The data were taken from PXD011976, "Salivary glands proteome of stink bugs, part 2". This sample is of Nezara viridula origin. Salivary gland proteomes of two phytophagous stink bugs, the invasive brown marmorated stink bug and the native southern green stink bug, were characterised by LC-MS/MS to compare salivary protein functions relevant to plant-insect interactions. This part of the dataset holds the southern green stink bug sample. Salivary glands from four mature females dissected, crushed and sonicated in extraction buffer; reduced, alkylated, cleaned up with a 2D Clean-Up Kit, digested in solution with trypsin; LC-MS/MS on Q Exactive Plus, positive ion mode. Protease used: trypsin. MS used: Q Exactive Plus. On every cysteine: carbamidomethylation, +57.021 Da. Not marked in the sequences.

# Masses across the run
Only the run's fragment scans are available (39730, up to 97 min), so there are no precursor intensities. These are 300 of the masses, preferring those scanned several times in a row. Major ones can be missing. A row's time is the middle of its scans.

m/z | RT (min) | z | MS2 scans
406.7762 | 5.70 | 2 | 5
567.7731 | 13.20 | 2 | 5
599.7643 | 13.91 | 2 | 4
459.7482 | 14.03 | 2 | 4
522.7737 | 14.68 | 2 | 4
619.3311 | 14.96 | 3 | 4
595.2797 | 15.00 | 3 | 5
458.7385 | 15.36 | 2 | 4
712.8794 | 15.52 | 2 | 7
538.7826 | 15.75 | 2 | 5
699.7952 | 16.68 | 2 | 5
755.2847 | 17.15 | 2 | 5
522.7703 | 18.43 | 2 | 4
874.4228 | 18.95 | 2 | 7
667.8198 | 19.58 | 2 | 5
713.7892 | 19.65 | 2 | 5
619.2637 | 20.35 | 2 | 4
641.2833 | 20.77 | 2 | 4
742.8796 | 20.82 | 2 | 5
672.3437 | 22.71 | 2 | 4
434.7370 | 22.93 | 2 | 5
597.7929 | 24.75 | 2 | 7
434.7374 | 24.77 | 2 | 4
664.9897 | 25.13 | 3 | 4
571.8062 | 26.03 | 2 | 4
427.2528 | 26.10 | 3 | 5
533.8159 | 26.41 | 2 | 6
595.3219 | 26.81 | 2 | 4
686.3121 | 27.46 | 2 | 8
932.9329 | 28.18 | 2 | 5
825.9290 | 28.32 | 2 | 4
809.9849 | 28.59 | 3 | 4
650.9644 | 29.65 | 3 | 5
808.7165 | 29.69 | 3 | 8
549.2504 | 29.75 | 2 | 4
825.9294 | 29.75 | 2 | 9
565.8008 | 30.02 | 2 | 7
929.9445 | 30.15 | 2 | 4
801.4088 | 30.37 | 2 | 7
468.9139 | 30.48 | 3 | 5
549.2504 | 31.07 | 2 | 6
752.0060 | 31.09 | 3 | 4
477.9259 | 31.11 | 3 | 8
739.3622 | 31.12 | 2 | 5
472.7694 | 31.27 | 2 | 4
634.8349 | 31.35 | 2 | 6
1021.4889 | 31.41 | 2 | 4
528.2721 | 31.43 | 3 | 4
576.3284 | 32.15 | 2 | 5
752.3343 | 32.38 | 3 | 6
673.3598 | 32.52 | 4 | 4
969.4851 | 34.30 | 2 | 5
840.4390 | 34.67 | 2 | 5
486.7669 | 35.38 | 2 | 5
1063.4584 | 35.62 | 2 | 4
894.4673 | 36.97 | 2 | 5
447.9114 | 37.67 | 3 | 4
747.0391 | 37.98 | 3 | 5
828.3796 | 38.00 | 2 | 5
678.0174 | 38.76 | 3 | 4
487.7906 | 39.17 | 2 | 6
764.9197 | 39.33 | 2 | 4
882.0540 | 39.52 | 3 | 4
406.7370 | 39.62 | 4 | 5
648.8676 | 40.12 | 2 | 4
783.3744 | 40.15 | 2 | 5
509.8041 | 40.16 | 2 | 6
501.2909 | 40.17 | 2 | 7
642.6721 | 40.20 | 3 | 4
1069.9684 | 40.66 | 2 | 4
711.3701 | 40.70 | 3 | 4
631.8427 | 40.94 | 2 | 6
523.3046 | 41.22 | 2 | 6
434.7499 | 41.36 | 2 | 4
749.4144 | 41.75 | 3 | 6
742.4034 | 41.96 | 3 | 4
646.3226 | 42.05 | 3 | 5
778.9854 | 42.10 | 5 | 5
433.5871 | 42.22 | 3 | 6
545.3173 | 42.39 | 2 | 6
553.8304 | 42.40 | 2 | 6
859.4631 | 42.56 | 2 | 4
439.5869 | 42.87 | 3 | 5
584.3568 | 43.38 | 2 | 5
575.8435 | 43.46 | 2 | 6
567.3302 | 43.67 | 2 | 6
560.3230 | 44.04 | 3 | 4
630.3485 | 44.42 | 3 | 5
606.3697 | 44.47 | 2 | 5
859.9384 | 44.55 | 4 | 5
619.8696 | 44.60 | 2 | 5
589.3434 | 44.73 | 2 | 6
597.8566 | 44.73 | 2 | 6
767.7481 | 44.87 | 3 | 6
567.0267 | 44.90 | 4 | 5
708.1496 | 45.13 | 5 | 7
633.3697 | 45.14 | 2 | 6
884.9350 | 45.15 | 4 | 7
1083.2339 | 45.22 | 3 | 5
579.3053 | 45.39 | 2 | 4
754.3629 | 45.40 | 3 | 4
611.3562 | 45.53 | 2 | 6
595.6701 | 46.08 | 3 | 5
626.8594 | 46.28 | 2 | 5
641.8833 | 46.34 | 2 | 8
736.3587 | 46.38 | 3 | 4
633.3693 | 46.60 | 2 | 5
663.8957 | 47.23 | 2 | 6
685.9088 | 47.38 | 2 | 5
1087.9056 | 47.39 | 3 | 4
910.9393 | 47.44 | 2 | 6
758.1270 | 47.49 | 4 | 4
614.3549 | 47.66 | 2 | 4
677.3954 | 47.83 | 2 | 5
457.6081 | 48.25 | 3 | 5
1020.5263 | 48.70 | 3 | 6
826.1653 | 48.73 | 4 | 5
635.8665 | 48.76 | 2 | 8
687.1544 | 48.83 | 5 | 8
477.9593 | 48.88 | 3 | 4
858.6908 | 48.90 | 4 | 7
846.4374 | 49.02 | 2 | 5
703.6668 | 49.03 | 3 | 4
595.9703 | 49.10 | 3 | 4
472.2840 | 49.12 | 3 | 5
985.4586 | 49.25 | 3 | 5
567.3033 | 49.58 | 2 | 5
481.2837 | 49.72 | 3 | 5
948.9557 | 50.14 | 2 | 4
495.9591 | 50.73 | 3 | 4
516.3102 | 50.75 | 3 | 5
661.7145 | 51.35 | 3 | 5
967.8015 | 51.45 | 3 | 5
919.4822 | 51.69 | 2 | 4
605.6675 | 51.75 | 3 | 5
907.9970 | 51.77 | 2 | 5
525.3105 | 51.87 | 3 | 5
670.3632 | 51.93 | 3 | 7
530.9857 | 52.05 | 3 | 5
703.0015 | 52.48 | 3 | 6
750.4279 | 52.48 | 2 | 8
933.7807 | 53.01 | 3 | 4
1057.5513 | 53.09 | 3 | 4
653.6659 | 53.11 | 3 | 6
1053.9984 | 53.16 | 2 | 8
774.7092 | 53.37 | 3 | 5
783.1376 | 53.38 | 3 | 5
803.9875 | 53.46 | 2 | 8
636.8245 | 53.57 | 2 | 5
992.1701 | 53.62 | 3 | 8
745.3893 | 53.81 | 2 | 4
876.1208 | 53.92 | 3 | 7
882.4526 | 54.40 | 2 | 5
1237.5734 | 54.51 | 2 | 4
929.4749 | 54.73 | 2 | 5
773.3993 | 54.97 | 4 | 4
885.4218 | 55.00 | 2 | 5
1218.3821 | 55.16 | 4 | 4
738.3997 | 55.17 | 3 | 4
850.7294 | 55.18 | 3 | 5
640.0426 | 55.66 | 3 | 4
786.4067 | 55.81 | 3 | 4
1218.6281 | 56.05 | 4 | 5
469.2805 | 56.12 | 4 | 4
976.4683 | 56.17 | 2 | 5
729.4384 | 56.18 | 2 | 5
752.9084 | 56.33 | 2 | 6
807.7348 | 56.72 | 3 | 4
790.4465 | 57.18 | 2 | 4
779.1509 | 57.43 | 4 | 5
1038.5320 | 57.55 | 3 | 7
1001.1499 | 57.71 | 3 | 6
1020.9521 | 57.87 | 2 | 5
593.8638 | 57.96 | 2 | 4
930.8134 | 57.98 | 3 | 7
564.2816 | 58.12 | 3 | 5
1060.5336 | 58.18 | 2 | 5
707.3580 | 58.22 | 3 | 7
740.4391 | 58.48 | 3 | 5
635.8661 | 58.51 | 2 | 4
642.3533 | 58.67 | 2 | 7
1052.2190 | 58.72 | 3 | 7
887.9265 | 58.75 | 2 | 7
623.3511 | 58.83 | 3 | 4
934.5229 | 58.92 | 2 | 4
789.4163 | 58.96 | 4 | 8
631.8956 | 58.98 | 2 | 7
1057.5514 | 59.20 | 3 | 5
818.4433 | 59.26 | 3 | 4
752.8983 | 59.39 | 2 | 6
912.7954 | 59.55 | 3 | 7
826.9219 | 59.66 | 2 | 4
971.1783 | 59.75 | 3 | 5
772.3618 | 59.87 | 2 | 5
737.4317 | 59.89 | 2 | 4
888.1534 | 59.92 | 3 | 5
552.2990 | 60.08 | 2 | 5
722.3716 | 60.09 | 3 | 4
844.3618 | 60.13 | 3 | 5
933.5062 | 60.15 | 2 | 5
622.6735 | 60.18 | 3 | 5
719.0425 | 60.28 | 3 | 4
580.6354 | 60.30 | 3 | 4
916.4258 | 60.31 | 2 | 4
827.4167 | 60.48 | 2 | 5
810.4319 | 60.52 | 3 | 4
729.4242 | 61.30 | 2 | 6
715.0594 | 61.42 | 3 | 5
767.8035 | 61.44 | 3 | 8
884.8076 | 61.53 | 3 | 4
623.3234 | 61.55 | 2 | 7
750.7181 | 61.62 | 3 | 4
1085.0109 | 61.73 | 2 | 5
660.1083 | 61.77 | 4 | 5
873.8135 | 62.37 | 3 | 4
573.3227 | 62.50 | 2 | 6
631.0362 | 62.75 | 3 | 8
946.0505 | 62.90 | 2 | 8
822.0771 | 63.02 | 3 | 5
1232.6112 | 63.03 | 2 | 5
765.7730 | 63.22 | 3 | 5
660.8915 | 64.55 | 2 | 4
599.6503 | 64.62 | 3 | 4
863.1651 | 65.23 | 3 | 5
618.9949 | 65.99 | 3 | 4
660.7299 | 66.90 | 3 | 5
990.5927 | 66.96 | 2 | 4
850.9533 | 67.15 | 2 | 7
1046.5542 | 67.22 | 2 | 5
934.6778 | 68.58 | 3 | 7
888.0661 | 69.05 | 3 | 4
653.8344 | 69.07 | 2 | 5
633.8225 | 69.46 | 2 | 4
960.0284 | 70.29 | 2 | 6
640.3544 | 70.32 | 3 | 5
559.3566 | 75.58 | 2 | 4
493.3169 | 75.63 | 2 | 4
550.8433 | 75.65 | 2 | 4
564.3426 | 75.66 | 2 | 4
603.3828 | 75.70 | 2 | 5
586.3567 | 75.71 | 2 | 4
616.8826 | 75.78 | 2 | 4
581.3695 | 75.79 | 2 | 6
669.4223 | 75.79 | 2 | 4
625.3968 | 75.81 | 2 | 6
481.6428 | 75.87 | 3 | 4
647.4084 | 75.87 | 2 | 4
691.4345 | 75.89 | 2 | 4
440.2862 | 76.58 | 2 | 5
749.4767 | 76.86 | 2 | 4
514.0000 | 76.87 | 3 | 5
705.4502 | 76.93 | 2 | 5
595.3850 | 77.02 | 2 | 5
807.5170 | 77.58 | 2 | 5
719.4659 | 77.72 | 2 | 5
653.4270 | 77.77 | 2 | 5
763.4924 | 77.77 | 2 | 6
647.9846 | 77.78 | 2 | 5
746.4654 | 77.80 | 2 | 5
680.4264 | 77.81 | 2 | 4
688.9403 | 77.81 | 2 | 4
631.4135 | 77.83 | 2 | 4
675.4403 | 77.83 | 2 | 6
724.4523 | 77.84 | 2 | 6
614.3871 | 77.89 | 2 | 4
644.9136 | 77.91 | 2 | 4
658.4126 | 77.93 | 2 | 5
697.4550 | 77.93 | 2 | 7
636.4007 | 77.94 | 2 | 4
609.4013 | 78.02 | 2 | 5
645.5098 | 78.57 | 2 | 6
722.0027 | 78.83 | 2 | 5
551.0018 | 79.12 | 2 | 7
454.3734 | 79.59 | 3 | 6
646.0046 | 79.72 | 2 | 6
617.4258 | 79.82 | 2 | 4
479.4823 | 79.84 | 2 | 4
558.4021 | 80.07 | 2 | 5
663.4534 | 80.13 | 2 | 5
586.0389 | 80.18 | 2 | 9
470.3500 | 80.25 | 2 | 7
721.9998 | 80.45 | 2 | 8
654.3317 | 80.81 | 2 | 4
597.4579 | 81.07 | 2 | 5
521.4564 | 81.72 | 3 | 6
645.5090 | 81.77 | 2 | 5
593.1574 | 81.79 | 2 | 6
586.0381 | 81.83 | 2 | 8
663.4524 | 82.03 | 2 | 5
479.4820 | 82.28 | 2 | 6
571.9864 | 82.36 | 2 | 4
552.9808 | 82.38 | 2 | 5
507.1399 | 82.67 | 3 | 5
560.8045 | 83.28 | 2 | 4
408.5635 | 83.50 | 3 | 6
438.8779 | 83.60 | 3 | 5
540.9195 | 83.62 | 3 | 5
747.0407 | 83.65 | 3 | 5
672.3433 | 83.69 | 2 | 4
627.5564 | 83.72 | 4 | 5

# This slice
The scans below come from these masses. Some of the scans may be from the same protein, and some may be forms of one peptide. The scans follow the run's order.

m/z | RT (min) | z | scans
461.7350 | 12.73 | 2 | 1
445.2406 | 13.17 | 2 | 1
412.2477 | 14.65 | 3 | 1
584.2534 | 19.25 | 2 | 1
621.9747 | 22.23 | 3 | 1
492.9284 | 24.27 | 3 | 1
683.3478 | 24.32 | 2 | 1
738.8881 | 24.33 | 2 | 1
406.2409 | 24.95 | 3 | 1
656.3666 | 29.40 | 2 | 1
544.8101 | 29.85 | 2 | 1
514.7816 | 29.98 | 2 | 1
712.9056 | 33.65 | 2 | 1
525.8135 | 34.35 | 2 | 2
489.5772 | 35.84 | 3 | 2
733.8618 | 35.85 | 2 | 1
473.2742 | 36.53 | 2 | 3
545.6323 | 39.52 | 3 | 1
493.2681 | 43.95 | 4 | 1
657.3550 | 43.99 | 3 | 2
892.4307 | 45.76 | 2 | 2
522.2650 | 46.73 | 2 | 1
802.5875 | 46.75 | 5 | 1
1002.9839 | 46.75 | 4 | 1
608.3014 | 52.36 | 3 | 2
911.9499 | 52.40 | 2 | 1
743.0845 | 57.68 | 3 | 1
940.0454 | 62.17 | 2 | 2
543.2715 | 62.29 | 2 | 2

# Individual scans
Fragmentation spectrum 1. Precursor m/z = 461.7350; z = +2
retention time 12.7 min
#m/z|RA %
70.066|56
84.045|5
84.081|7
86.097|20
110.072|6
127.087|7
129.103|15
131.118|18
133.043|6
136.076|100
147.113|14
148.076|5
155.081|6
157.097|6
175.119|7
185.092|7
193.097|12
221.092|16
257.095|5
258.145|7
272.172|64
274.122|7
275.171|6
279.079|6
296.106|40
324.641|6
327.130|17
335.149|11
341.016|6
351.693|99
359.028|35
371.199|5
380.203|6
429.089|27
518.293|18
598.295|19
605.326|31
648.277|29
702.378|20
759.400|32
Peaks accounted for:
y1 147.113
y2 275.171
y5 518.293
y6 605.326
y7 702.378
y7 2+ 351.693
y8 759.400
y8 2+ 380.203
b2 221.092
y1-H2O 129.103
y2-NH3 258.145
y8-H2O 2+ 371.199
a2 193.097
int GP-CO 127.087
int GP 155.081
int PS-CO 157.097
int PS 185.092
P immonium 70.066
Q-NH3 immonium 84.045
K-NH3 immonium 84.081
Y immonium 136.076
Putative IDs: {"YGPSGSVQK": "99%"}
From: Innexin (inx, A0A9P0MS36)

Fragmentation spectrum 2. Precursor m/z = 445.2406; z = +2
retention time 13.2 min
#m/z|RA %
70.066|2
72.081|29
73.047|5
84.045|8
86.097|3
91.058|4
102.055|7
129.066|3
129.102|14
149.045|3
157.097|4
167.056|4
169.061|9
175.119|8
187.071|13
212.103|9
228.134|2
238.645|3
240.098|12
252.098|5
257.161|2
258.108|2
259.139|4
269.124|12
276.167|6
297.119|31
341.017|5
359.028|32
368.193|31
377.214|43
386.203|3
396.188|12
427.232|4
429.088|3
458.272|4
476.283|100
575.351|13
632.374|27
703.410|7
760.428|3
Peaks accounted for:
y1 175.119
y2 276.167
y3 377.214
y4 476.283
y4 2+ 238.645
y5 575.351
y6 632.374
y7 703.410
y8 760.428
b2 187.071
b3 258.108
y2-NH3 259.139
y4-H2O 458.272
b2-H2O 169.061
b3-H2O 240.098
b4-H2O 297.119
b5-H2O 396.188
a1 102.055
int GA 129.066
int GV-CO 129.102
int GV 157.097
int AGV 228.134
V immonium 72.081
E-H2O immonium 84.045
Putative IDs: {"EGAGVVTTR": "99%"}
From: Acetyl-CoA hydrolase (NEZAVI_LOCUS13281, A0A9P0HMW4)

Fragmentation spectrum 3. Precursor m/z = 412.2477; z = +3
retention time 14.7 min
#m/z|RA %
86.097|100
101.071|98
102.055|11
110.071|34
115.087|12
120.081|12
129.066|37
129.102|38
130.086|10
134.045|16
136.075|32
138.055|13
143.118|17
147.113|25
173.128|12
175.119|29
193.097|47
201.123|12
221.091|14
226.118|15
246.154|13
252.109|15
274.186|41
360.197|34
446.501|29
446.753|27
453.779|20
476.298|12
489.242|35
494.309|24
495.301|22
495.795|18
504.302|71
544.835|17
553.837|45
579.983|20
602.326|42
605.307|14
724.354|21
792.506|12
Peaks accounted for:
y1 147.113
y4 494.309
y7 792.506
y8 2+ 453.779
y9 2+ 504.302
y10 2+ 553.837
b2 129.066
y1-H2O 129.102
y1-NH3 130.086
y4-H2O 476.298
y9-H2O 2+ 495.301
y10-H2O 2+ 544.835
a2 101.071
int VT-CO 173.128
int VT 201.123
L/I immonium 86.097
H immonium 110.071
Putative IDs: {"GAVTNGLKPIHK": "99%"}
From: Acetyl-CoA hydrolase (NEZAVI_LOCUS13281, A0A9P0HMW4)

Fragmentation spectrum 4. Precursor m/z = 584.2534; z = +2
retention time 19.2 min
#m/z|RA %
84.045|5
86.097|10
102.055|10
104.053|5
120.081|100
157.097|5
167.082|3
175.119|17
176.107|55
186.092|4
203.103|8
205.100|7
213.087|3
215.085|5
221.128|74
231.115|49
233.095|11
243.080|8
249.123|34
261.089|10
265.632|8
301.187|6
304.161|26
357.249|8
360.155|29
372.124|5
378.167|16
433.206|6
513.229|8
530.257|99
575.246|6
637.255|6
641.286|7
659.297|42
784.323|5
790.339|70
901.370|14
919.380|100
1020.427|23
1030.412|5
Peaks accounted for:
y1 175.119
y2 304.161
y3 433.206
y4 530.257
y4 2+ 265.632
y5 659.297
y6 790.339
y7 919.380
y8 1020.427
b2 249.123
b3 378.167
y4-NH3 513.229
y5-H2O 641.286
y7-H2O 901.370
b2-H2O 231.115
b3-H2O 360.155
a2 221.128
parent-H2O 2+ 575.246
int EM-CO 233.095
int EM-H2O 243.080
int EM 261.089
E-H2O immonium 84.045
E immonium 102.055
M immonium 104.053
F immonium 120.081
Putative IDs: {"FTEMEPEER": "99%"}
From: Innexin (inx, A0A9P0MS36)

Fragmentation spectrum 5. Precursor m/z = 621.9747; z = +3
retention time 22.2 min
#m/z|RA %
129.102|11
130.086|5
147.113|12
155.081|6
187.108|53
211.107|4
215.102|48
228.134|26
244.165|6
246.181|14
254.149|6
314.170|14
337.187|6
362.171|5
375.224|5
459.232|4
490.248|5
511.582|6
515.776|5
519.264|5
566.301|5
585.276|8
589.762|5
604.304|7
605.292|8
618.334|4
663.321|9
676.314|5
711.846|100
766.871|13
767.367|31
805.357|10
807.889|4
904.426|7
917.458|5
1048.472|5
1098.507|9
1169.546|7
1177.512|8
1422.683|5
Peaks accounted for:
y1 147.113
y2 246.181
y3 375.224
y4 490.248
y6 676.314
y7 805.357
y8 904.426
y10 1098.507
y11 1169.546
y11 2+ 585.276
y13 2+ 663.321
y14 1422.683
y14 2+ 711.846
b2 215.102
b3 314.170
y1-H2O 129.102
y1-NH3 130.086
y15-H2O 2+ 766.871
y15-NH3 2+ 767.367
a2 187.108
int PG 155.081
int VQ 228.134
int PGV 254.149
int PGVAGH 519.264
Putative IDs: {"DVVQPGVAGHVEGEDEVK": "99%"}
From: Innexin (inx, A0A9P0MS36)

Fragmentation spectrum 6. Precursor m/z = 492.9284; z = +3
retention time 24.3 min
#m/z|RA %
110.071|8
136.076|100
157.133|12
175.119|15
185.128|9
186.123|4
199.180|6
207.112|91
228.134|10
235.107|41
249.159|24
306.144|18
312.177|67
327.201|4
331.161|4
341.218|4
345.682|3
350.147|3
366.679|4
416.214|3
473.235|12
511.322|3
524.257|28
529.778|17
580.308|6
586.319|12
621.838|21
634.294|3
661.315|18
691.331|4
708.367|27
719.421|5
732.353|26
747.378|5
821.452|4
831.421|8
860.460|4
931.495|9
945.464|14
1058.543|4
Peaks accounted for:
y1 175.119
y2 312.177
y4 524.257
y5 661.315
y5 2+ 331.161
y6 732.353
y6 2+ 366.679
y7 831.421
y7 2+ 416.214
y8 945.464
y8 2+ 473.235
y9 1058.543
y9 2+ 529.778
y10 2+ 586.319
y11 2+ 621.838
b2 235.107
b3 306.144
a2 207.112
int AL-CO 157.133
int AL 185.128
int IN 228.134
int INV 327.201
int LIN 341.218
int HPD 350.147
H immonium 110.071
Y immonium 136.076
Putative IDs: {"AYALINVAHPDHR": "99%"}
From: Acetyl-CoA hydrolase (NEZAVI_LOCUS13281, A0A9P0HMW4)

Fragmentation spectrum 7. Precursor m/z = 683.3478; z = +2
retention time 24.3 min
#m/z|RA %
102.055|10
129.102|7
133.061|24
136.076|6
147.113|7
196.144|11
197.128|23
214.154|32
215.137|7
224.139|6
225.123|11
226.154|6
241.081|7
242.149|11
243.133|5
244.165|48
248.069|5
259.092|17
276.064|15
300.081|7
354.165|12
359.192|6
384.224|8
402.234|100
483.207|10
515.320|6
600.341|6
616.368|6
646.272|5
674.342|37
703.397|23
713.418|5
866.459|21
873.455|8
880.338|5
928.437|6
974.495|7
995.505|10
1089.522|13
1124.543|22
Peaks accounted for:
y1 147.113
y4 402.234
y5 515.320
y6 616.368
y7 703.397
y8 866.459
y9 995.505
y10 1124.543
b2 242.149
y1-H2O 129.102
y4-H2O 384.224
b2-H2O 224.139
b2-NH3 225.123
b3-NH3 354.165
b4-NH3 483.207
b5-NH3 646.272
a2 214.154
parent-H2O 2+ 674.342
int TI-H2O 197.128
int TI 215.137
int EE-H2O 241.081
int IE 243.133
int EE 259.092
E immonium 102.055
Y immonium 136.076
Putative IDs: {"QIEEYSTIPGTK": "99%"}
From: Hydroxysteroid dehydrogenase-like protein 2 (NEZAVI_LOCUS10350, A0A9P0HG48)

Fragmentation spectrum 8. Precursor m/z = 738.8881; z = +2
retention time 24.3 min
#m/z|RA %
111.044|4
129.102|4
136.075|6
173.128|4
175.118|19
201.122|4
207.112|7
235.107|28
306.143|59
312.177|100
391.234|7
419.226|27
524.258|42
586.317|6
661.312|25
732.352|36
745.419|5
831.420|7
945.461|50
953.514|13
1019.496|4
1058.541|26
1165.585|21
The same neutral mass as scan 6, in a different charge state and at about the same time. The peaks in common include that scan's y2, y4, y5, y6, y7, y8, y9 and y10 2+.
Peaks accounted for:
y1 175.118
y2 312.177
y4 524.258
y5 661.312
y6 732.352
y7 831.420
y8 945.461
y9 1058.541
y10 2+ 586.317
b2 235.107
b3 306.143
b4 419.226
b7 745.419
b9 953.514
b11 1165.585
a2 207.112
a4 391.234
Y immonium 136.075
Putative IDs: {"AYALINVAHPDHR": "99%"}
From: Acetyl-CoA hydrolase (NEZAVI_LOCUS13281, A0A9P0HMW4)

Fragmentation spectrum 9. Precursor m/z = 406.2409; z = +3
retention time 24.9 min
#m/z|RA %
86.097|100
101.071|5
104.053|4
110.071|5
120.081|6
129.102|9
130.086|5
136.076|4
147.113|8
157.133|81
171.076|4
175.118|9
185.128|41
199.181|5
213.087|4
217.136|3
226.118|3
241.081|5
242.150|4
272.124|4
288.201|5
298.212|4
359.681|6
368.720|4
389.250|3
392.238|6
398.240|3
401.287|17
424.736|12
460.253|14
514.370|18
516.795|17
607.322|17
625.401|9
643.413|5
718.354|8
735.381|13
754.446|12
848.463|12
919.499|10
Peaks accounted for:
y1 147.113
y3 389.250
y5 607.322
y6 735.381
y7 848.463
y7 2+ 424.736
y8 919.499
y8 2+ 460.253
y9 2+ 516.795
b2 185.128
b3 298.212
y1-H2O 129.102
y1-NH3 130.086
y6-NH3 718.354
y6-NH3 2+ 359.681
a2 157.133
int LQ 242.150
L/I immonium 86.097
Q immonium 101.071
M immonium 104.053
Putative IDs: {"AIIALQSMNKK": "99%"}
From: Acetyl-CoA hydrolase (NEZAVI_LOCUS13281, A0A9P0HMW4)

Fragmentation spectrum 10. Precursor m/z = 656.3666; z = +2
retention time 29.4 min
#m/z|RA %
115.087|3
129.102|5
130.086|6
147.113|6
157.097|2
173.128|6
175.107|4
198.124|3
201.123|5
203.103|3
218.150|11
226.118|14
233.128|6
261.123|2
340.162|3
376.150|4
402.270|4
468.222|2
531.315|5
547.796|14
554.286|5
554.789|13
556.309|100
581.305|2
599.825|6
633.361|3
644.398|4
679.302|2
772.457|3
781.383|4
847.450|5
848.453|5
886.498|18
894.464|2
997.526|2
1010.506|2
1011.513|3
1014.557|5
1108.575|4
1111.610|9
Peaks accounted for:
y1 147.113
y2 218.150
y4 402.270
y5 531.315
y6 644.398
y7 772.457
y8 886.498
y9 1014.557
y10 1111.610
y10 2+ 556.309
y11 2+ 599.825
b2 201.123
y1-H2O 129.102
y1-NH3 130.086
y9-NH3 997.526
y10-NH3 2+ 547.796
a2 173.128
int PQ-CO 198.124
int PQ 226.118
int PQN 340.162
int PQNQ 468.222
int PQNQI 581.305
Putative IDs: {"LSPQNQIEAIAK": "99%"}
From: Innexin (inx, A0A9P0MS36)

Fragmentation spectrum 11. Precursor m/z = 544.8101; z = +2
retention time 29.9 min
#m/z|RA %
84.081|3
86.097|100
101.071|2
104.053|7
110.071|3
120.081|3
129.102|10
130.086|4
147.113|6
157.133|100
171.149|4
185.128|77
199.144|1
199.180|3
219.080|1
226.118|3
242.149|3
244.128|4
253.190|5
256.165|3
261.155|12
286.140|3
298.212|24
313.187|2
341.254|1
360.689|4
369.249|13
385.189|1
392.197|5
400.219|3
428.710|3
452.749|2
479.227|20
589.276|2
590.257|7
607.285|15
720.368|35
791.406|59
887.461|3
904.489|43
Relative to scan 9, the neutral mass is about 128.10 Da lighter. Shared peaks include that scan's b2, b3 and y1. Shifted by that mass, divided by the ion's charge: scan 9's y3 to 261.155 (y2 here), y5 to 479.227 (y4 here), y6 to 607.285 (y5 here), y7 to 720.368 (y6 here), y7 2+ to 360.689 (y6 2+ here).
Peaks accounted for:
y1 147.113
y2 261.155
y3 392.197
y4 479.227
y5 607.285
y6 720.368
y6 2+ 360.689
y7 791.406
y8 904.489
y8 2+ 452.749
b2 185.128
b3 298.212
b4 369.249
y1-H2O 129.102
y1-NH3 130.086
y2-NH3 244.128
y5-H2O 589.276
y5-NH3 590.257
y8-NH3 887.461
a2 157.133
a4 341.254
int SM 219.080
int LQ 242.149
int ALQ 313.187
int ALQS 400.219
K-NH3 immonium 84.081
L/I immonium 86.097
Q immonium 101.071
M immonium 104.053
Putative IDs: {"AIIALQSMNK": "99%"}
From: Acetyl-CoA hydrolase (NEZAVI_LOCUS13281, A0A9P0HMW4)

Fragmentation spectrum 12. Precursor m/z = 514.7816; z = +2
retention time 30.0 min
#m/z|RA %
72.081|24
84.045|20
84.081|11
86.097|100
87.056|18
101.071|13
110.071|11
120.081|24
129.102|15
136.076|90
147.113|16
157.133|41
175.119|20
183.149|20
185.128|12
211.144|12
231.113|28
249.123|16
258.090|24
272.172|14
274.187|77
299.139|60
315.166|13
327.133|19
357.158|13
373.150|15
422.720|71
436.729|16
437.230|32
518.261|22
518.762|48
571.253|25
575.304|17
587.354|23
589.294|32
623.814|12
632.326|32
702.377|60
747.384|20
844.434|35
Peaks accounted for:
y1 175.119
y2 274.187
y5 587.354
y6 747.384
y7 844.434
y7 2+ 422.720
b2 185.128
a2 157.133
int PCV 357.158
int PCVVD 571.253
V immonium 72.081
L/I immonium 86.097
Putative IDs: {"ALPCVVDVR": "99%"}
From: Hydroxysteroid dehydrogenase-like protein 2 (NEZAVI_LOCUS10350, A0A9P0HG48)

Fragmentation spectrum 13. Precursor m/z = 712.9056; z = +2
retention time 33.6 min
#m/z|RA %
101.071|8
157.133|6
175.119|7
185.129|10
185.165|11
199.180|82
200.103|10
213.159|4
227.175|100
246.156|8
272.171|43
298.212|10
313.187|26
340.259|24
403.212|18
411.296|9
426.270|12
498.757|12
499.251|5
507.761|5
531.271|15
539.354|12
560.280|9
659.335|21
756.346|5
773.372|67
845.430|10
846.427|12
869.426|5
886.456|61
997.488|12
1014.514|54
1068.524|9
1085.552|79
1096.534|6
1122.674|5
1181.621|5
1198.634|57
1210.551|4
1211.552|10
Peaks accounted for:
y1 175.119
y2 272.171
y3 403.212
y4 531.271
y5 659.335
y6 773.372
y7 886.456
y8 1014.514
y8 2+ 507.761
y9 1085.552
y10 1198.634
b2 227.175
b3 340.259
b4 411.296
b5 539.354
y6-NH3 756.346
y7-NH3 869.426
y8-NH3 997.488
y8-NH3 2+ 499.251
y9-NH3 1068.524
a2 199.180
int IA-CO 157.133
int IA 185.129
int AQ 200.103
int IIA 298.212
int IAQ 313.187
int IIAQ 426.270
Q immonium 101.071
Putative IDs: {"IIIAQINQQMPR": "99%"}
From: Acetyl-CoA hydrolase (NEZAVI_LOCUS13281, A0A9P0HMW4)

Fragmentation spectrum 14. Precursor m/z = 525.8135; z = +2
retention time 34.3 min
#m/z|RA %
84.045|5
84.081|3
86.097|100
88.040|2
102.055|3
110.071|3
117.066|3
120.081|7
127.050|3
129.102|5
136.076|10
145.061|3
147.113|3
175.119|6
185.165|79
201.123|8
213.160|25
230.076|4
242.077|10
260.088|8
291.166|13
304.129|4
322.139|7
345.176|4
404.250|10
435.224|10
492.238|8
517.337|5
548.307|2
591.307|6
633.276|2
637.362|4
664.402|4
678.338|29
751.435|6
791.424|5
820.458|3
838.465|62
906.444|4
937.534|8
Peaks accounted for:
y1 147.113
y3 291.166
y4 404.250
y5 517.337
y6 664.402
y7 751.435
y8 838.465
y9 937.534
b2 213.160
y1-H2O 129.102
y8-H2O 820.458
a2 185.165
int SSF-H2O 304.129
int SSF 322.139
int SSFL 435.224
K-NH3 immonium 84.081
L/I immonium 86.097
F immonium 120.081
Putative IDs: {"IVSSFLIGSK": "99%"}
From: Acetyl-CoA hydrolase (NEZAVI_LOCUS13281, A0A9P0HMW4)
Likely interfering peptide: GSDISVWMR/2 at m/z 525.76, with b2 145.061, y1 175.119, b3 260.088, y3 492.238, y4 591.307, y5 678.338, y6 791.424, y7 906.444

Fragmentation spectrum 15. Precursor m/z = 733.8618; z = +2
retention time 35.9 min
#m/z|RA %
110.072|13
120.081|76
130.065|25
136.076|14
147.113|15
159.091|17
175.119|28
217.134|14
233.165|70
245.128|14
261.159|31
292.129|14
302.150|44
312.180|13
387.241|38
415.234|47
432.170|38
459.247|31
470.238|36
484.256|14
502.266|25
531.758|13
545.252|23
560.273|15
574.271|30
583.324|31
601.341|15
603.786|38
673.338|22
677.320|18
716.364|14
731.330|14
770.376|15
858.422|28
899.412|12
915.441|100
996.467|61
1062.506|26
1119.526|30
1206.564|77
Peaks accounted for:
y1 175.119
y2 312.180
y3 459.247
y4 574.271
y5 673.338
y7 858.422
y8 915.441
y9 1062.506
y9 2+ 531.758
y10 1119.526
y10 2+ 560.273
y11 1206.564
y11 2+ 603.786
y12 2+ 677.320
b2 261.159
a2 233.165
int FSG 292.129
H immonium 110.072
F immonium 120.081
Putative IDs: {"LFSGFGGQVDFHR": "99%"}
From: Acetyl-CoA hydrolase (NEZAVI_LOCUS13281, A0A9P0HMW4)

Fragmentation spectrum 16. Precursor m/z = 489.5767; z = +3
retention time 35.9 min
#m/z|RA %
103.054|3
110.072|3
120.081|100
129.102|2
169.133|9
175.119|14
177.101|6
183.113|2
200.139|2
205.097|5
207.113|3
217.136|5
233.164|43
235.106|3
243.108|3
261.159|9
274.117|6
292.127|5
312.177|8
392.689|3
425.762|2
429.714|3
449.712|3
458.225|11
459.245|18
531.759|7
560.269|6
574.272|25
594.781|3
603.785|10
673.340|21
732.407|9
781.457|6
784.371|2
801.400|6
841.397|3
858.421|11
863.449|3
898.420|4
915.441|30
The same neutral mass as scan 15, at another charge and at about the same time. The peaks in common include scan 15's y3, y4, y5, y7, y8, y9 2+, y10 2+ and y11 2+.
Peaks accounted for:
y1 175.119
y2 312.177
y3 459.245
y4 574.272
y5 673.340
y6 801.400
y7 858.421
y7 2+ 429.714
y8 915.441
y8 2+ 458.225
y9 2+ 531.759
y10 2+ 560.269
y11 2+ 603.785
b2 261.159
y6-NH3 784.371
y6-NH3 2+ 392.689
y7-NH3 841.397
y8-NH3 898.420
y8-NH3 2+ 449.712
y11-H2O 2+ 594.781
a2 233.164
int GF-CO 177.101
int GF 205.097
int FS-CO 207.113
int FS 235.106
int GGQ 243.108
int FSG-H2O 274.117
int FSG 292.127
H immonium 110.072
F immonium 120.081
Putative IDs: {"LFSGFGGQVDFHR": "99%"}
From: Acetyl-CoA hydrolase (NEZAVI_LOCUS13281, A0A9P0HMW4)

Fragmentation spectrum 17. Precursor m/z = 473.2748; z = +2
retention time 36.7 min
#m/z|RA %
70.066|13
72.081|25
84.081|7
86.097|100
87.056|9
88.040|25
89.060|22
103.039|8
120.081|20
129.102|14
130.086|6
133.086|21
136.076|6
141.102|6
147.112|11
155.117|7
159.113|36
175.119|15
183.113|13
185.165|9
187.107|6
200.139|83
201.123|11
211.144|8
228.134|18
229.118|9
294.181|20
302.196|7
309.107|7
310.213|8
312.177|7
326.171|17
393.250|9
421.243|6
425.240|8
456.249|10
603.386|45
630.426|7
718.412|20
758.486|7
Peaks accounted for:
y1 147.112
y2 294.181
y3 393.250
y5 603.386
y5 2+ 302.196
y6 718.412
b2 228.134
y1-H2O 129.102
y1-NH3 130.086
a1 87.056
a2 200.139
int ID-CO 201.123
int PL 211.144
int ID 229.118
int PLV 310.213
int IDP 326.171
int DPLV 425.240
P immonium 70.066
V immonium 72.081
K-NH3 immonium 84.081
L/I immonium 86.097
D immonium 88.040
F immonium 120.081
Putative IDs: {"NIDPLVFK": "99%"}
From: Innexin (inx, A0A9P0MS36)

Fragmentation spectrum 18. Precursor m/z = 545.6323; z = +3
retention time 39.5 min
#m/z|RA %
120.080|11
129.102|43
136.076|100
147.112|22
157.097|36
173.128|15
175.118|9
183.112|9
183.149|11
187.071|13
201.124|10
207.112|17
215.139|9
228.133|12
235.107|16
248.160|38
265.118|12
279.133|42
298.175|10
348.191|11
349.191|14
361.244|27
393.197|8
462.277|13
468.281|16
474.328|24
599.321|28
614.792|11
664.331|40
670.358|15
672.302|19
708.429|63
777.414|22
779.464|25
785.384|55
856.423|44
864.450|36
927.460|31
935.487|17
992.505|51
Peaks accounted for:
y1 147.112
y2 248.160
y3 361.244
y4 474.328
y6 708.429
y7 779.464
b4 468.281
b5 599.321
b6 670.358
b7 785.384
b7 2+ 393.197
b8 856.423
b9 927.460
y1-H2O 129.102
int AD 187.071
int AY-CO 207.112
int IT 215.139
int AY 235.107
int YAI 348.191
Y immonium 136.076
Putative IDs: {"KPEIMADAAYAIITK": "50%", "KPEIMADAAYAILTK": "50%"}
From: Hydroxysteroid dehydrogenase-like protein 2 (NEZAVI_LOCUS10350, A0A9P0HG48)

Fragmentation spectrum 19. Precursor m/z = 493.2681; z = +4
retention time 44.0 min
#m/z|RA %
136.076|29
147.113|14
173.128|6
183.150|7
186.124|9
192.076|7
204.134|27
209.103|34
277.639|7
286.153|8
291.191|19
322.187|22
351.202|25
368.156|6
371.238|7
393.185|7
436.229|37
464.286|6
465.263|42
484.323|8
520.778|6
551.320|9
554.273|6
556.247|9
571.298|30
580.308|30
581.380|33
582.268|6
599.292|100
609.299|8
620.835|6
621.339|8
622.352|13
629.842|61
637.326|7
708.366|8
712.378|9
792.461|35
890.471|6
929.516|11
Peaks accounted for:
y1 147.113
y2 204.134
y3 351.202
y4 464.286
y5 551.320
y6 622.352
y8 792.461
y9 929.516
y9 2+ 465.263
y11 2+ 580.308
y12 2+ 629.842
b2 209.103
b3 322.187
b4 436.229
b5 599.292
b6 712.378
y2-H2O 186.124
y10-H2O 2+ 520.778
y11-H2O 2+ 571.298
y12-H2O 2+ 620.835
b5-NH3 582.268
int TEH 368.156
Y immonium 136.076
y12-H2O 2+ isotope 621.339
Putative IDs: {"AHINYIVTEHGIASLFGK": "99%"}
From: Acetyl-CoA hydrolase (NEZAVI_LOCUS13281, A0A9P0HMW4)

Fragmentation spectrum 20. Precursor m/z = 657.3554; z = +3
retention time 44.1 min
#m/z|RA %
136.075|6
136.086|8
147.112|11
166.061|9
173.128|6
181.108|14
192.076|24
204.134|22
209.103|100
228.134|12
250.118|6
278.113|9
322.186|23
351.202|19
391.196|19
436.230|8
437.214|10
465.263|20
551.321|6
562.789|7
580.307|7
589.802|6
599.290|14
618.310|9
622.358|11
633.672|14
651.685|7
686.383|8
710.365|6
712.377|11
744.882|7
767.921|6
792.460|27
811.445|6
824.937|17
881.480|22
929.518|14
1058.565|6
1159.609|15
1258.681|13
The same neutral mass as scan 19, in a different charge state and at about the same time. Shared peaks include scan 19's y2, y3, y5, y6, y8, y9, y9 2+ and y11 2+.
Peaks accounted for:
y1 147.112
y2 204.134
y3 351.202
y5 551.321
y6 622.358
y8 792.460
y9 929.518
y9 2+ 465.263
y10 1058.565
y11 1159.609
y11 2+ 580.307
y12 1258.681
y13 2+ 686.383
y14 2+ 767.921
y15 2+ 824.937
y16 2+ 881.480
y17 3+ 633.672
b2 209.103
b3 322.186
b4 436.230
b5 599.290
b6 712.377
b7 811.445
b10 2+ 589.802
b11 2+ 618.310
b13 2+ 710.365
b14-H2O 2+ 744.882
a2 181.108
int IN 228.134
int NY-CO 250.118
int NY 278.113
int INY 391.196
int EHGI 437.214
Y immonium 136.075
Putative IDs: {"AHINYIVTEHGIASLFGK": "99%"}
From: Acetyl-CoA hydrolase (NEZAVI_LOCUS13281, A0A9P0HMW4)

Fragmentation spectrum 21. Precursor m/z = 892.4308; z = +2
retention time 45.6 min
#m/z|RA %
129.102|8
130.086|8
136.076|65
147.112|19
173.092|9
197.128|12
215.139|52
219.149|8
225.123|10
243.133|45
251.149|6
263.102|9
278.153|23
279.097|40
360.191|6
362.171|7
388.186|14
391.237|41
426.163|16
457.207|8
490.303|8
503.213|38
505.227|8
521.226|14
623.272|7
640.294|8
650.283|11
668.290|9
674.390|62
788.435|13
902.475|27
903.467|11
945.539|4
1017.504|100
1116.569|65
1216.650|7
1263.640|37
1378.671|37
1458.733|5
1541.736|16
Peaks accounted for:
y1 147.112
y2 278.153
y3 391.237
y4 490.303
y6 674.390
y7 788.435
y8 902.475
y9 1017.504
y10 1116.569
y11 1263.640
y12 1378.671
y13 1541.736
b2 243.133
b4 521.226
b5 668.290
y1-H2O 129.102
y1-NH3 130.086
b2-H2O 225.123
b3-H2O 388.186
b4-H2O 503.213
b5-H2O 650.283
a2 215.139
a5 640.294
int DF 263.102
int YD 279.097
int DFV 362.171
int YDF 426.163
Y immonium 136.076
Putative IDs: {"ELYDFVDNNPSVLMK": "99%"}
From: Acetyl-CoA hydrolase (NEZAVI_LOCUS13281, A0A9P0HMW4)

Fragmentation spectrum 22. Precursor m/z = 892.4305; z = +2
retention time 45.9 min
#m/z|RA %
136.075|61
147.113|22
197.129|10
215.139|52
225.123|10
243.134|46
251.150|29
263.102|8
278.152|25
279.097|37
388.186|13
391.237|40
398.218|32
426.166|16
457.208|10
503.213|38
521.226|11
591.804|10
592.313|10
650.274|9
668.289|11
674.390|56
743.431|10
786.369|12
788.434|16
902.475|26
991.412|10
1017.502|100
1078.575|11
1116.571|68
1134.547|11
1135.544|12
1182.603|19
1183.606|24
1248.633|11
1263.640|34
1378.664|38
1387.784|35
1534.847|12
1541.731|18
The same precursor as scan 21 and at about the same time. Recurring here: scan 21's y6, y7, y8, y9, y10, y11, y12 and y13.
Peaks accounted for:
y1 147.113
y2 278.152
y3 391.237
y6 674.390
y7 788.434
y8 902.475
y9 1017.502
y10 1116.571
y11 1263.640
y12 1378.664
y13 1541.731
b2 243.134
b4 521.226
b5 668.289
b2-H2O 225.123
b3-H2O 388.186
b4-H2O 503.213
a2 215.139
int DF 263.102
int YD 279.097
int YDF 426.166
Y immonium 136.075
Putative IDs: {"ELYDFVDNNPSVLMK": "99%"}
From: Acetyl-CoA hydrolase (NEZAVI_LOCUS13281, A0A9P0HMW4)
Likely interfering peptide: IHFPLVTYAPVISAEK/2 at m/z 893.00, with b2 251.150, b3 398.218, y7 743.431, y10 1078.575, y13 1387.784, y14 1534.847

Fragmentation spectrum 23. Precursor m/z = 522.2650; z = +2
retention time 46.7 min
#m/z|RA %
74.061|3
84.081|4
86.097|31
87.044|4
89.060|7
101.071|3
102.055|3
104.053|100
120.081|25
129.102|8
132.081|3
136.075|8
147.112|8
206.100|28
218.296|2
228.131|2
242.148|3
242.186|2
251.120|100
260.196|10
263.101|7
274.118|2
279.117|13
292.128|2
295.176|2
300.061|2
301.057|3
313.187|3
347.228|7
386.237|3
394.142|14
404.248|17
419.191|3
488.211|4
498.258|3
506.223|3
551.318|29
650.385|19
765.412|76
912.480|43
Peaks accounted for:
y1 147.112
y2 260.196
y3 347.228
y4 404.248
y5 551.318
y6 650.385
y7 765.412
y8 912.480
b2 279.117
b3 394.142
y1-H2O 129.102
y2-H2O 242.186
y4-H2O 386.237
a2 251.120
int FD 263.101
int FGS-H2O 274.118
int FGS 292.128
int DVFG 419.191
K-NH3 immonium 84.081
L/I immonium 86.097
M immonium 104.053
F immonium 120.081
Putative IDs: {"MFDVFGSLK": "99%"}
From: Innexin (inx, A0A9P0MS36)

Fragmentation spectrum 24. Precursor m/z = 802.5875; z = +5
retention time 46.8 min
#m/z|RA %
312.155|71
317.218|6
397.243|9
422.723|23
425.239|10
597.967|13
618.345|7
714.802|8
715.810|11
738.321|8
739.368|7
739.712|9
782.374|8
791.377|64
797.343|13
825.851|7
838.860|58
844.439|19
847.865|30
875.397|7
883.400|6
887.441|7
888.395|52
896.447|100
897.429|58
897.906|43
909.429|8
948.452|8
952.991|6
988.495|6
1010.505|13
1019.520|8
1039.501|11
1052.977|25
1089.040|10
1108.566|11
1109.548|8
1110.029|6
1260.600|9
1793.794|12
Peaks accounted for:
y3 317.218
y6 618.345
y8 844.439
y8 2+ 422.723
y10 988.495
y14 1260.600
y17 2+ 791.377
y19 2+ 896.447
y19 3+ 597.967
y20 2+ 952.991
y21 2+ 1010.505
y23 2+ 1108.566
b13 2+ 715.810
b14 2+ 797.343
b15 2+ 847.865
b16 1793.794
b19 2+ 1052.977
y17-H2O 2+ 782.374
y19-H2O 2+ 887.441
b15-H2O 2+ 838.860
b16-H2O 2+ 888.395
int PVD 312.155
int TVPV 397.243
int PVDI 425.239
Putative IDs: {"TFGDGVVHMSHFDYTVPVDIPLPSHGSGAGSPEETAIGK": "90%"}
From: Acetyl-CoA hydrolase (NEZAVI_LOCUS13281, A0A9P0HMW4)

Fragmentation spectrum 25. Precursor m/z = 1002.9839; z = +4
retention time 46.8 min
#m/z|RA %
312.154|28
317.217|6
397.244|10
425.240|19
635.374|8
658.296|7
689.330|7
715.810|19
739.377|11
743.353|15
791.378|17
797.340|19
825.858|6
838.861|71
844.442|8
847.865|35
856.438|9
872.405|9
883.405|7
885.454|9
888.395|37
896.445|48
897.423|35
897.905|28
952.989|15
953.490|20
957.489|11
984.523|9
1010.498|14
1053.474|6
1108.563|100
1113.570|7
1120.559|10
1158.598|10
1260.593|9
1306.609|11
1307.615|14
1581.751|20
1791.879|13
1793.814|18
Same neutral mass as scan 24, at another charge and at about the same time. The peaks in common include that scan's y3, y8, y14, y17 2+, y19 2+, y20 2+, y21 2+ and y23 2+.
Peaks accounted for:
y3 317.217
y8 844.442
y14 1260.593
y17 1581.751
y17 2+ 791.378
y19 1791.879
y19 2+ 896.445
y20 2+ 952.989
y21 2+ 1010.498
y23 2+ 1108.563
y23 3+ 739.377
b12 2+ 658.296
b13 2+ 715.810
b14 2+ 797.340
b15 2+ 847.865
b15-H2O 2+ 838.861
b16-H2O 2+ 888.395
int PVD 312.154
int TVPV 397.244
int PVDI 425.240
int PVDIPL 635.374
y20 2+ isotope 953.490
Putative IDs: {"TFGDGVVHMSHFDYTVPVDIPLPSHGSGAGSPEETAIGK": "90%"}
From: Acetyl-CoA hydrolase (NEZAVI_LOCUS13281, A0A9P0HMW4)

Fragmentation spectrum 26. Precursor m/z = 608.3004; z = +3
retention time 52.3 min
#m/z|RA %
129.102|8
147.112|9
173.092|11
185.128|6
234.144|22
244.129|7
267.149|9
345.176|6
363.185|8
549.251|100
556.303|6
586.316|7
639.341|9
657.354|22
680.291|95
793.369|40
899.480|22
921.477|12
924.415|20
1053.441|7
Peaks accounted for:
y1 147.112
y2 234.144
y3 363.185
y5 549.251
y6 680.291
y7 793.369
y8 924.415
y9 1053.441
b2 173.092
b6 586.316
b7 657.354
b9 899.480
y1-H2O 129.102
y3-H2O 345.176
b7-H2O 639.341
int AI 185.128
int TAA 244.129
Putative IDs: {"TAIQTAAIEMLMGEESK": "99%"}
From: Hydroxysteroid dehydrogenase-like protein 2 (NEZAVI_LOCUS10350, A0A9P0HG48)

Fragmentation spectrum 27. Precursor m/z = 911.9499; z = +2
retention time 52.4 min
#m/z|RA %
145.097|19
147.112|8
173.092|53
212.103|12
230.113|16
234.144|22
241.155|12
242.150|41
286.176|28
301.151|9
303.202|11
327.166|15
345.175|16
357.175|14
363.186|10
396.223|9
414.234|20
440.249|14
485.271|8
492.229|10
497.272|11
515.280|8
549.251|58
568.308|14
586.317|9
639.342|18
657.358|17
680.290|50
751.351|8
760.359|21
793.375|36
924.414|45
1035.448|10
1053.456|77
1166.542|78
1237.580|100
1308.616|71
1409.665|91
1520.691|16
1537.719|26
The same neutral mass as scan 26, at another charge and at about the same time. Recurring here: that scan's y1, y2, y3, y5, y6, y7, y8 and y9.
Peaks accounted for:
y1 147.112
y2 234.144
y3 363.186
y4 492.229
y5 549.251
y6 680.290
y7 793.375
y8 924.414
y9 1053.456
y10 1166.542
y11 1237.580
y12 1308.616
y13 1409.665
y14 1537.719
b2 173.092
b3 286.176
b4 414.234
b5 515.280
b6 586.317
b7 657.358
y3-H2O 345.175
y9-H2O 1035.448
y14-NH3 1520.691
y14-H2O 2+ 760.359
b4-H2O 396.223
b5-H2O 497.272
b6-H2O 568.308
b7-H2O 639.342
a2 145.097
int QT-H2O 212.103
int QT 230.113
int IQ 242.150
int QTA 301.151
Putative IDs: {"TAIQTAAIEMLMGEESK": "99%"}
From: Hydroxysteroid dehydrogenase-like protein 2 (NEZAVI_LOCUS10350, A0A9P0HG48)

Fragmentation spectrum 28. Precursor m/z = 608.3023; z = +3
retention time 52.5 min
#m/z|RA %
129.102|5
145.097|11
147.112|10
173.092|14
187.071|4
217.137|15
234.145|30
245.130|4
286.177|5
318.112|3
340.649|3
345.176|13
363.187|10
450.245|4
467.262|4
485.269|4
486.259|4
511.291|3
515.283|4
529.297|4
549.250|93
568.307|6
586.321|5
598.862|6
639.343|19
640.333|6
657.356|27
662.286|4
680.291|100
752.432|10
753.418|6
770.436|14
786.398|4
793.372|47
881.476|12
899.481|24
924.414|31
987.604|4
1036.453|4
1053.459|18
Same neutral mass as scan 27, at another charge and at about the same time. Shared peaks include scan 27's y1, y2, y3, y5, y6, y7, y8 and y9.
Peaks accounted for:
y1 147.112
y2 234.145
y3 363.187
y5 549.250
y6 680.291
y6 2+ 340.649
y7 793.372
y8 924.414
y9 1053.459
b2 173.092
b3 286.177
b5 515.283
b6 586.321
b7 657.356
b8 770.436
b9 899.481
y1-H2O 129.102
y3-H2O 345.176
y6-H2O 662.286
b6-H2O 568.307
b7-H2O 639.343
b7-NH3 640.333
b8-H2O 752.432
b8-NH3 753.418
b9-H2O 881.476
a2 145.097
int GE 187.071
int ML-CO 217.137
int ML 245.130
int MGE 318.112
Putative IDs: {"TAIQTAAIEMLMGEESK": "99%"}
From: Hydroxysteroid dehydrogenase-like protein 2 (NEZAVI_LOCUS10350, A0A9P0HG48)

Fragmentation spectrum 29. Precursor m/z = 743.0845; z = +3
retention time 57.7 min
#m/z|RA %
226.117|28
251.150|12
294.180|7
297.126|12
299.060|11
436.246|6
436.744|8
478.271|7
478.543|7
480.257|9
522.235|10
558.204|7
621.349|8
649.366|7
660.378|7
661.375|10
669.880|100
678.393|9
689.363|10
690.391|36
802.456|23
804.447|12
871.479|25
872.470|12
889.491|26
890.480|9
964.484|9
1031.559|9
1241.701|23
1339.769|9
Peaks accounted for:
y2 294.180
y3 480.257
y5 690.391
y6 804.447
y8 1031.559
y10 1241.701
y10 2+ 621.349
y11 2+ 669.880
b6 689.363
b7 802.456
b8 889.491
y11-NH3 2+ 661.375
b8-H2O 871.479
b8-NH3 872.470
b8-H2O 2+ 436.246
int HI 251.150
int HILN 478.271
int PPLNLN 649.366
Putative IDs: {"NPHILNLSPPLNLNPIWFK": "99%"}
From: Hydroxysteroid dehydrogenase-like protein 2 (NEZAVI_LOCUS10350, A0A9P0HG48)

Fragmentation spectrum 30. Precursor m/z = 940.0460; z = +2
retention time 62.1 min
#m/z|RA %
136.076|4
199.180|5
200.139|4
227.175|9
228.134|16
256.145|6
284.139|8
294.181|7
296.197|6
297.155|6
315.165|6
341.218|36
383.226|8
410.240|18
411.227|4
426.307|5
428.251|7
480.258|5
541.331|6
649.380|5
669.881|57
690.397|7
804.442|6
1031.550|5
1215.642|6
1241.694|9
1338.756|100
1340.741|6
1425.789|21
Compared with scan 29, this peptide measures about 348.15 Da lighter. Recurring here: that scan's y2, y3, y5, y6, y10 and y11 2+. Shifted by that mass: that scan's b6 to 341.218 (b3 here), b8 to 541.331 (b5 here).
Peaks accounted for:
y2 294.181
y3 480.258
y5 690.397
y6 804.442
y10 1241.694
y11 1338.756
y11 2+ 669.881
y12 1425.789
b2 227.175
b3 341.218
b5 541.331
a2 199.180
int LN-CO 200.139
int LN 228.134
int NLS-H2O 297.155
int NLS 315.165
int LNLS 428.251
Putative IDs: {"ILNLSPPLNLNPIWFK": "99%"}
From: Hydroxysteroid dehydrogenase-like protein 2 (NEZAVI_LOCUS10350, A0A9P0HG48)

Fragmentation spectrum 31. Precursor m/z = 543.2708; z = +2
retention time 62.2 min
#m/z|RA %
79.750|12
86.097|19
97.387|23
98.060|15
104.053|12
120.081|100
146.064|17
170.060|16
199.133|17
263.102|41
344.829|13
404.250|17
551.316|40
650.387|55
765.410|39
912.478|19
Relative to scan 23, this peptide measures about 42.01 Da heavier. Shared peaks include that scan's y4, y5, y6, y7 and y8.
Peaks accounted for:
y4 404.250
y5 551.316
y6 650.387
y7 765.410
y8 912.478
a1 146.064
int FD 263.102
L/I immonium 86.097
M immonium 104.053
F immonium 120.081
Putative IDs: {"[+42.0106]-MFDVFGSLK": "99%"}
From: Innexin (inx, A0A9P0MS36)

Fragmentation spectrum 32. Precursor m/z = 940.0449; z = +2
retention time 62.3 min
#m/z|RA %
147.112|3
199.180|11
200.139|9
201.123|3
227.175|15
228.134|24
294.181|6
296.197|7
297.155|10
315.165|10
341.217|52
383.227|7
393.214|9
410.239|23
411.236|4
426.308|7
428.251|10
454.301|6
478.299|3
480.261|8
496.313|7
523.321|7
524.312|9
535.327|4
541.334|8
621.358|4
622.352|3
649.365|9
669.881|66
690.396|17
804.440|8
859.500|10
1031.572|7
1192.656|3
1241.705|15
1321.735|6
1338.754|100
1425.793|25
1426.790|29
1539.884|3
Same precursor as scan 30 and at about the same time. The peaks in common include scan 30's y2, y3, y5, y6, y10, y11, y11 2+ and y12.
Peaks accounted for:
y1 147.112
y2 294.181
y3 480.261
y5 690.396
y6 804.440
y8 1031.572
y10 1241.705
y10 2+ 621.358
y11 1338.754
y11 2+ 669.881
y12 1425.793
b2 227.175
b3 341.217
b4 454.301
b5 541.334
y11-NH3 1321.735
b5-H2O 523.321
b5-NH3 524.312
a2 199.180
a4 426.308
int LN-CO 200.139
int LS 201.123
int LN 228.134
int NLS-H2O 297.155
int NLS 315.165
int LNLS 428.251
int PPLNL 535.327
int PPLNLN 649.365
y12 isotope 1426.790
Putative IDs: {"ILNLSPPLNLNPIWFK": "99%"}
From: Hydroxysteroid dehydrogenase-like protein 2 (NEZAVI_LOCUS10350, A0A9P0HG48)

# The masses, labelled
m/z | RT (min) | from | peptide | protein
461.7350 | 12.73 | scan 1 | YGPSGSVQK | inx
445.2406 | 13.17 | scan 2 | EGAGVVTTR | Acetyl-CoA hydrolase (A0A9P0HMW4)
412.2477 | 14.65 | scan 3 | GAVTNGLKPIHK | Acetyl-CoA hydrolase (A0A9P0HMW4)
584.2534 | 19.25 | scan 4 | FTEMEPEER | inx
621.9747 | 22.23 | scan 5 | DVVQPGVAGHVEGEDEVK | inx
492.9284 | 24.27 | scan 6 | AYALINVAHPDHR | Acetyl-CoA hydrolase (A0A9P0HMW4)
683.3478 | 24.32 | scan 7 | QIEEYSTIPGTK | Hydroxysteroid dehydrogenase-like protein 2 (A0A9P0HG48)
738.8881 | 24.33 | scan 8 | AYALINVAHPDHR | Acetyl-CoA hydrolase (A0A9P0HMW4)
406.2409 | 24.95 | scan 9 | AIIALQSMNKK | Acetyl-CoA hydrolase (A0A9P0HMW4)
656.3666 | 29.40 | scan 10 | LSPQNQIEAIAK | inx
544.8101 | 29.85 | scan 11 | AIIALQSMNK | Acetyl-CoA hydrolase (A0A9P0HMW4)
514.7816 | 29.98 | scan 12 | ALPCVVDVR | Hydroxysteroid dehydrogenase-like protein 2 (A0A9P0HG48)
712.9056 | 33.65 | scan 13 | IIIAQINQQMPR | Acetyl-CoA hydrolase (A0A9P0HMW4)
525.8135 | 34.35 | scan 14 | IVSSFLIGSK | Acetyl-CoA hydrolase (A0A9P0HMW4)
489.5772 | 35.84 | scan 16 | LFSGFGGQVDFHR | Acetyl-CoA hydrolase (A0A9P0HMW4)
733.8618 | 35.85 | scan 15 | LFSGFGGQVDFHR | Acetyl-CoA hydrolase (A0A9P0HMW4)
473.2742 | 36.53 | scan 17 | NIDPLVFK | inx
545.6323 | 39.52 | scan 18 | KPEIMADAAYAIITK (I or L uncertain) | Hydroxysteroid dehydrogenase-like protein 2 (A0A9P0HG48)
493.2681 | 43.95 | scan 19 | AHINYIVTEHGIASLFGK | Acetyl-CoA hydrolase (A0A9P0HMW4)
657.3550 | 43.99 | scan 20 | AHINYIVTEHGIASLFGK | Acetyl-CoA hydrolase (A0A9P0HMW4)
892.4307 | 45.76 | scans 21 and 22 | ELYDFVDNNPSVLMK | Acetyl-CoA hydrolase (A0A9P0HMW4)
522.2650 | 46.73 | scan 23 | MFDVFGSLK | inx
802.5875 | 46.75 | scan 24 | TFGDGVVHMSHFDYTVPVDIPLPSHGSGAGSPEETAIGK | Acetyl-CoA hydrolase (A0A9P0HMW4)
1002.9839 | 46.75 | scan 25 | TFGDGVVHMSHFDYTVPVDIPLPSHGSGAGSPEETAIGK | Acetyl-CoA hydrolase (A0A9P0HMW4)
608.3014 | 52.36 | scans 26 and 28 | TAIQTAAIEMLMGEESK | Hydroxysteroid dehydrogenase-like protein 2 (A0A9P0HG48)
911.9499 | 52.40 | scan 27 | TAIQTAAIEMLMGEESK | Hydroxysteroid dehydrogenase-like protein 2 (A0A9P0HG48)
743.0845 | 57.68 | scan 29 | NPHILNLSPPLNLNPIWFK | Hydroxysteroid dehydrogenase-like protein 2 (A0A9P0HG48)
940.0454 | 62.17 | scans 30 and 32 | ILNLSPPLNLNPIWFK | Hydroxysteroid dehydrogenase-like protein 2 (A0A9P0HG48)
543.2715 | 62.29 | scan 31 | [+42.0106]-MFDVFGSLK | inx

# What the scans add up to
- Scans 1, 4, 5, 10, 17, 23 and 31: 6 peptides of Innexin (inx, A0A9P0MS36). These scans cover residues 1-9, 87-104, 216-224, 243-251, 309-320 and 336-343 of its 375 residues.
- Scans 2, 3, 6, 8, 9, 11, 13, 14, 15, 16, 19, 20, 21, 22, 24 and 25: 11 peptides of Acetyl-CoA hydrolase (NEZAVI_LOCUS13281, A0A9P0HMW4). These scans cover residues 196-246, 298-309, 312-336, 377-389, 401-411, 423-449 and 455-467 of its 484 residues.
- Scans 7, 12, 18, 26, 27, 28, 29, 30 and 32: 6 peptides of Hydroxysteroid dehydrogenase-like protein 2 (NEZAVI_LOCUS10350, A0A9P0HG48). These scans cover residues 62-70, 139-157, 194-210, 215-229 and 254-265 of its 306 residues.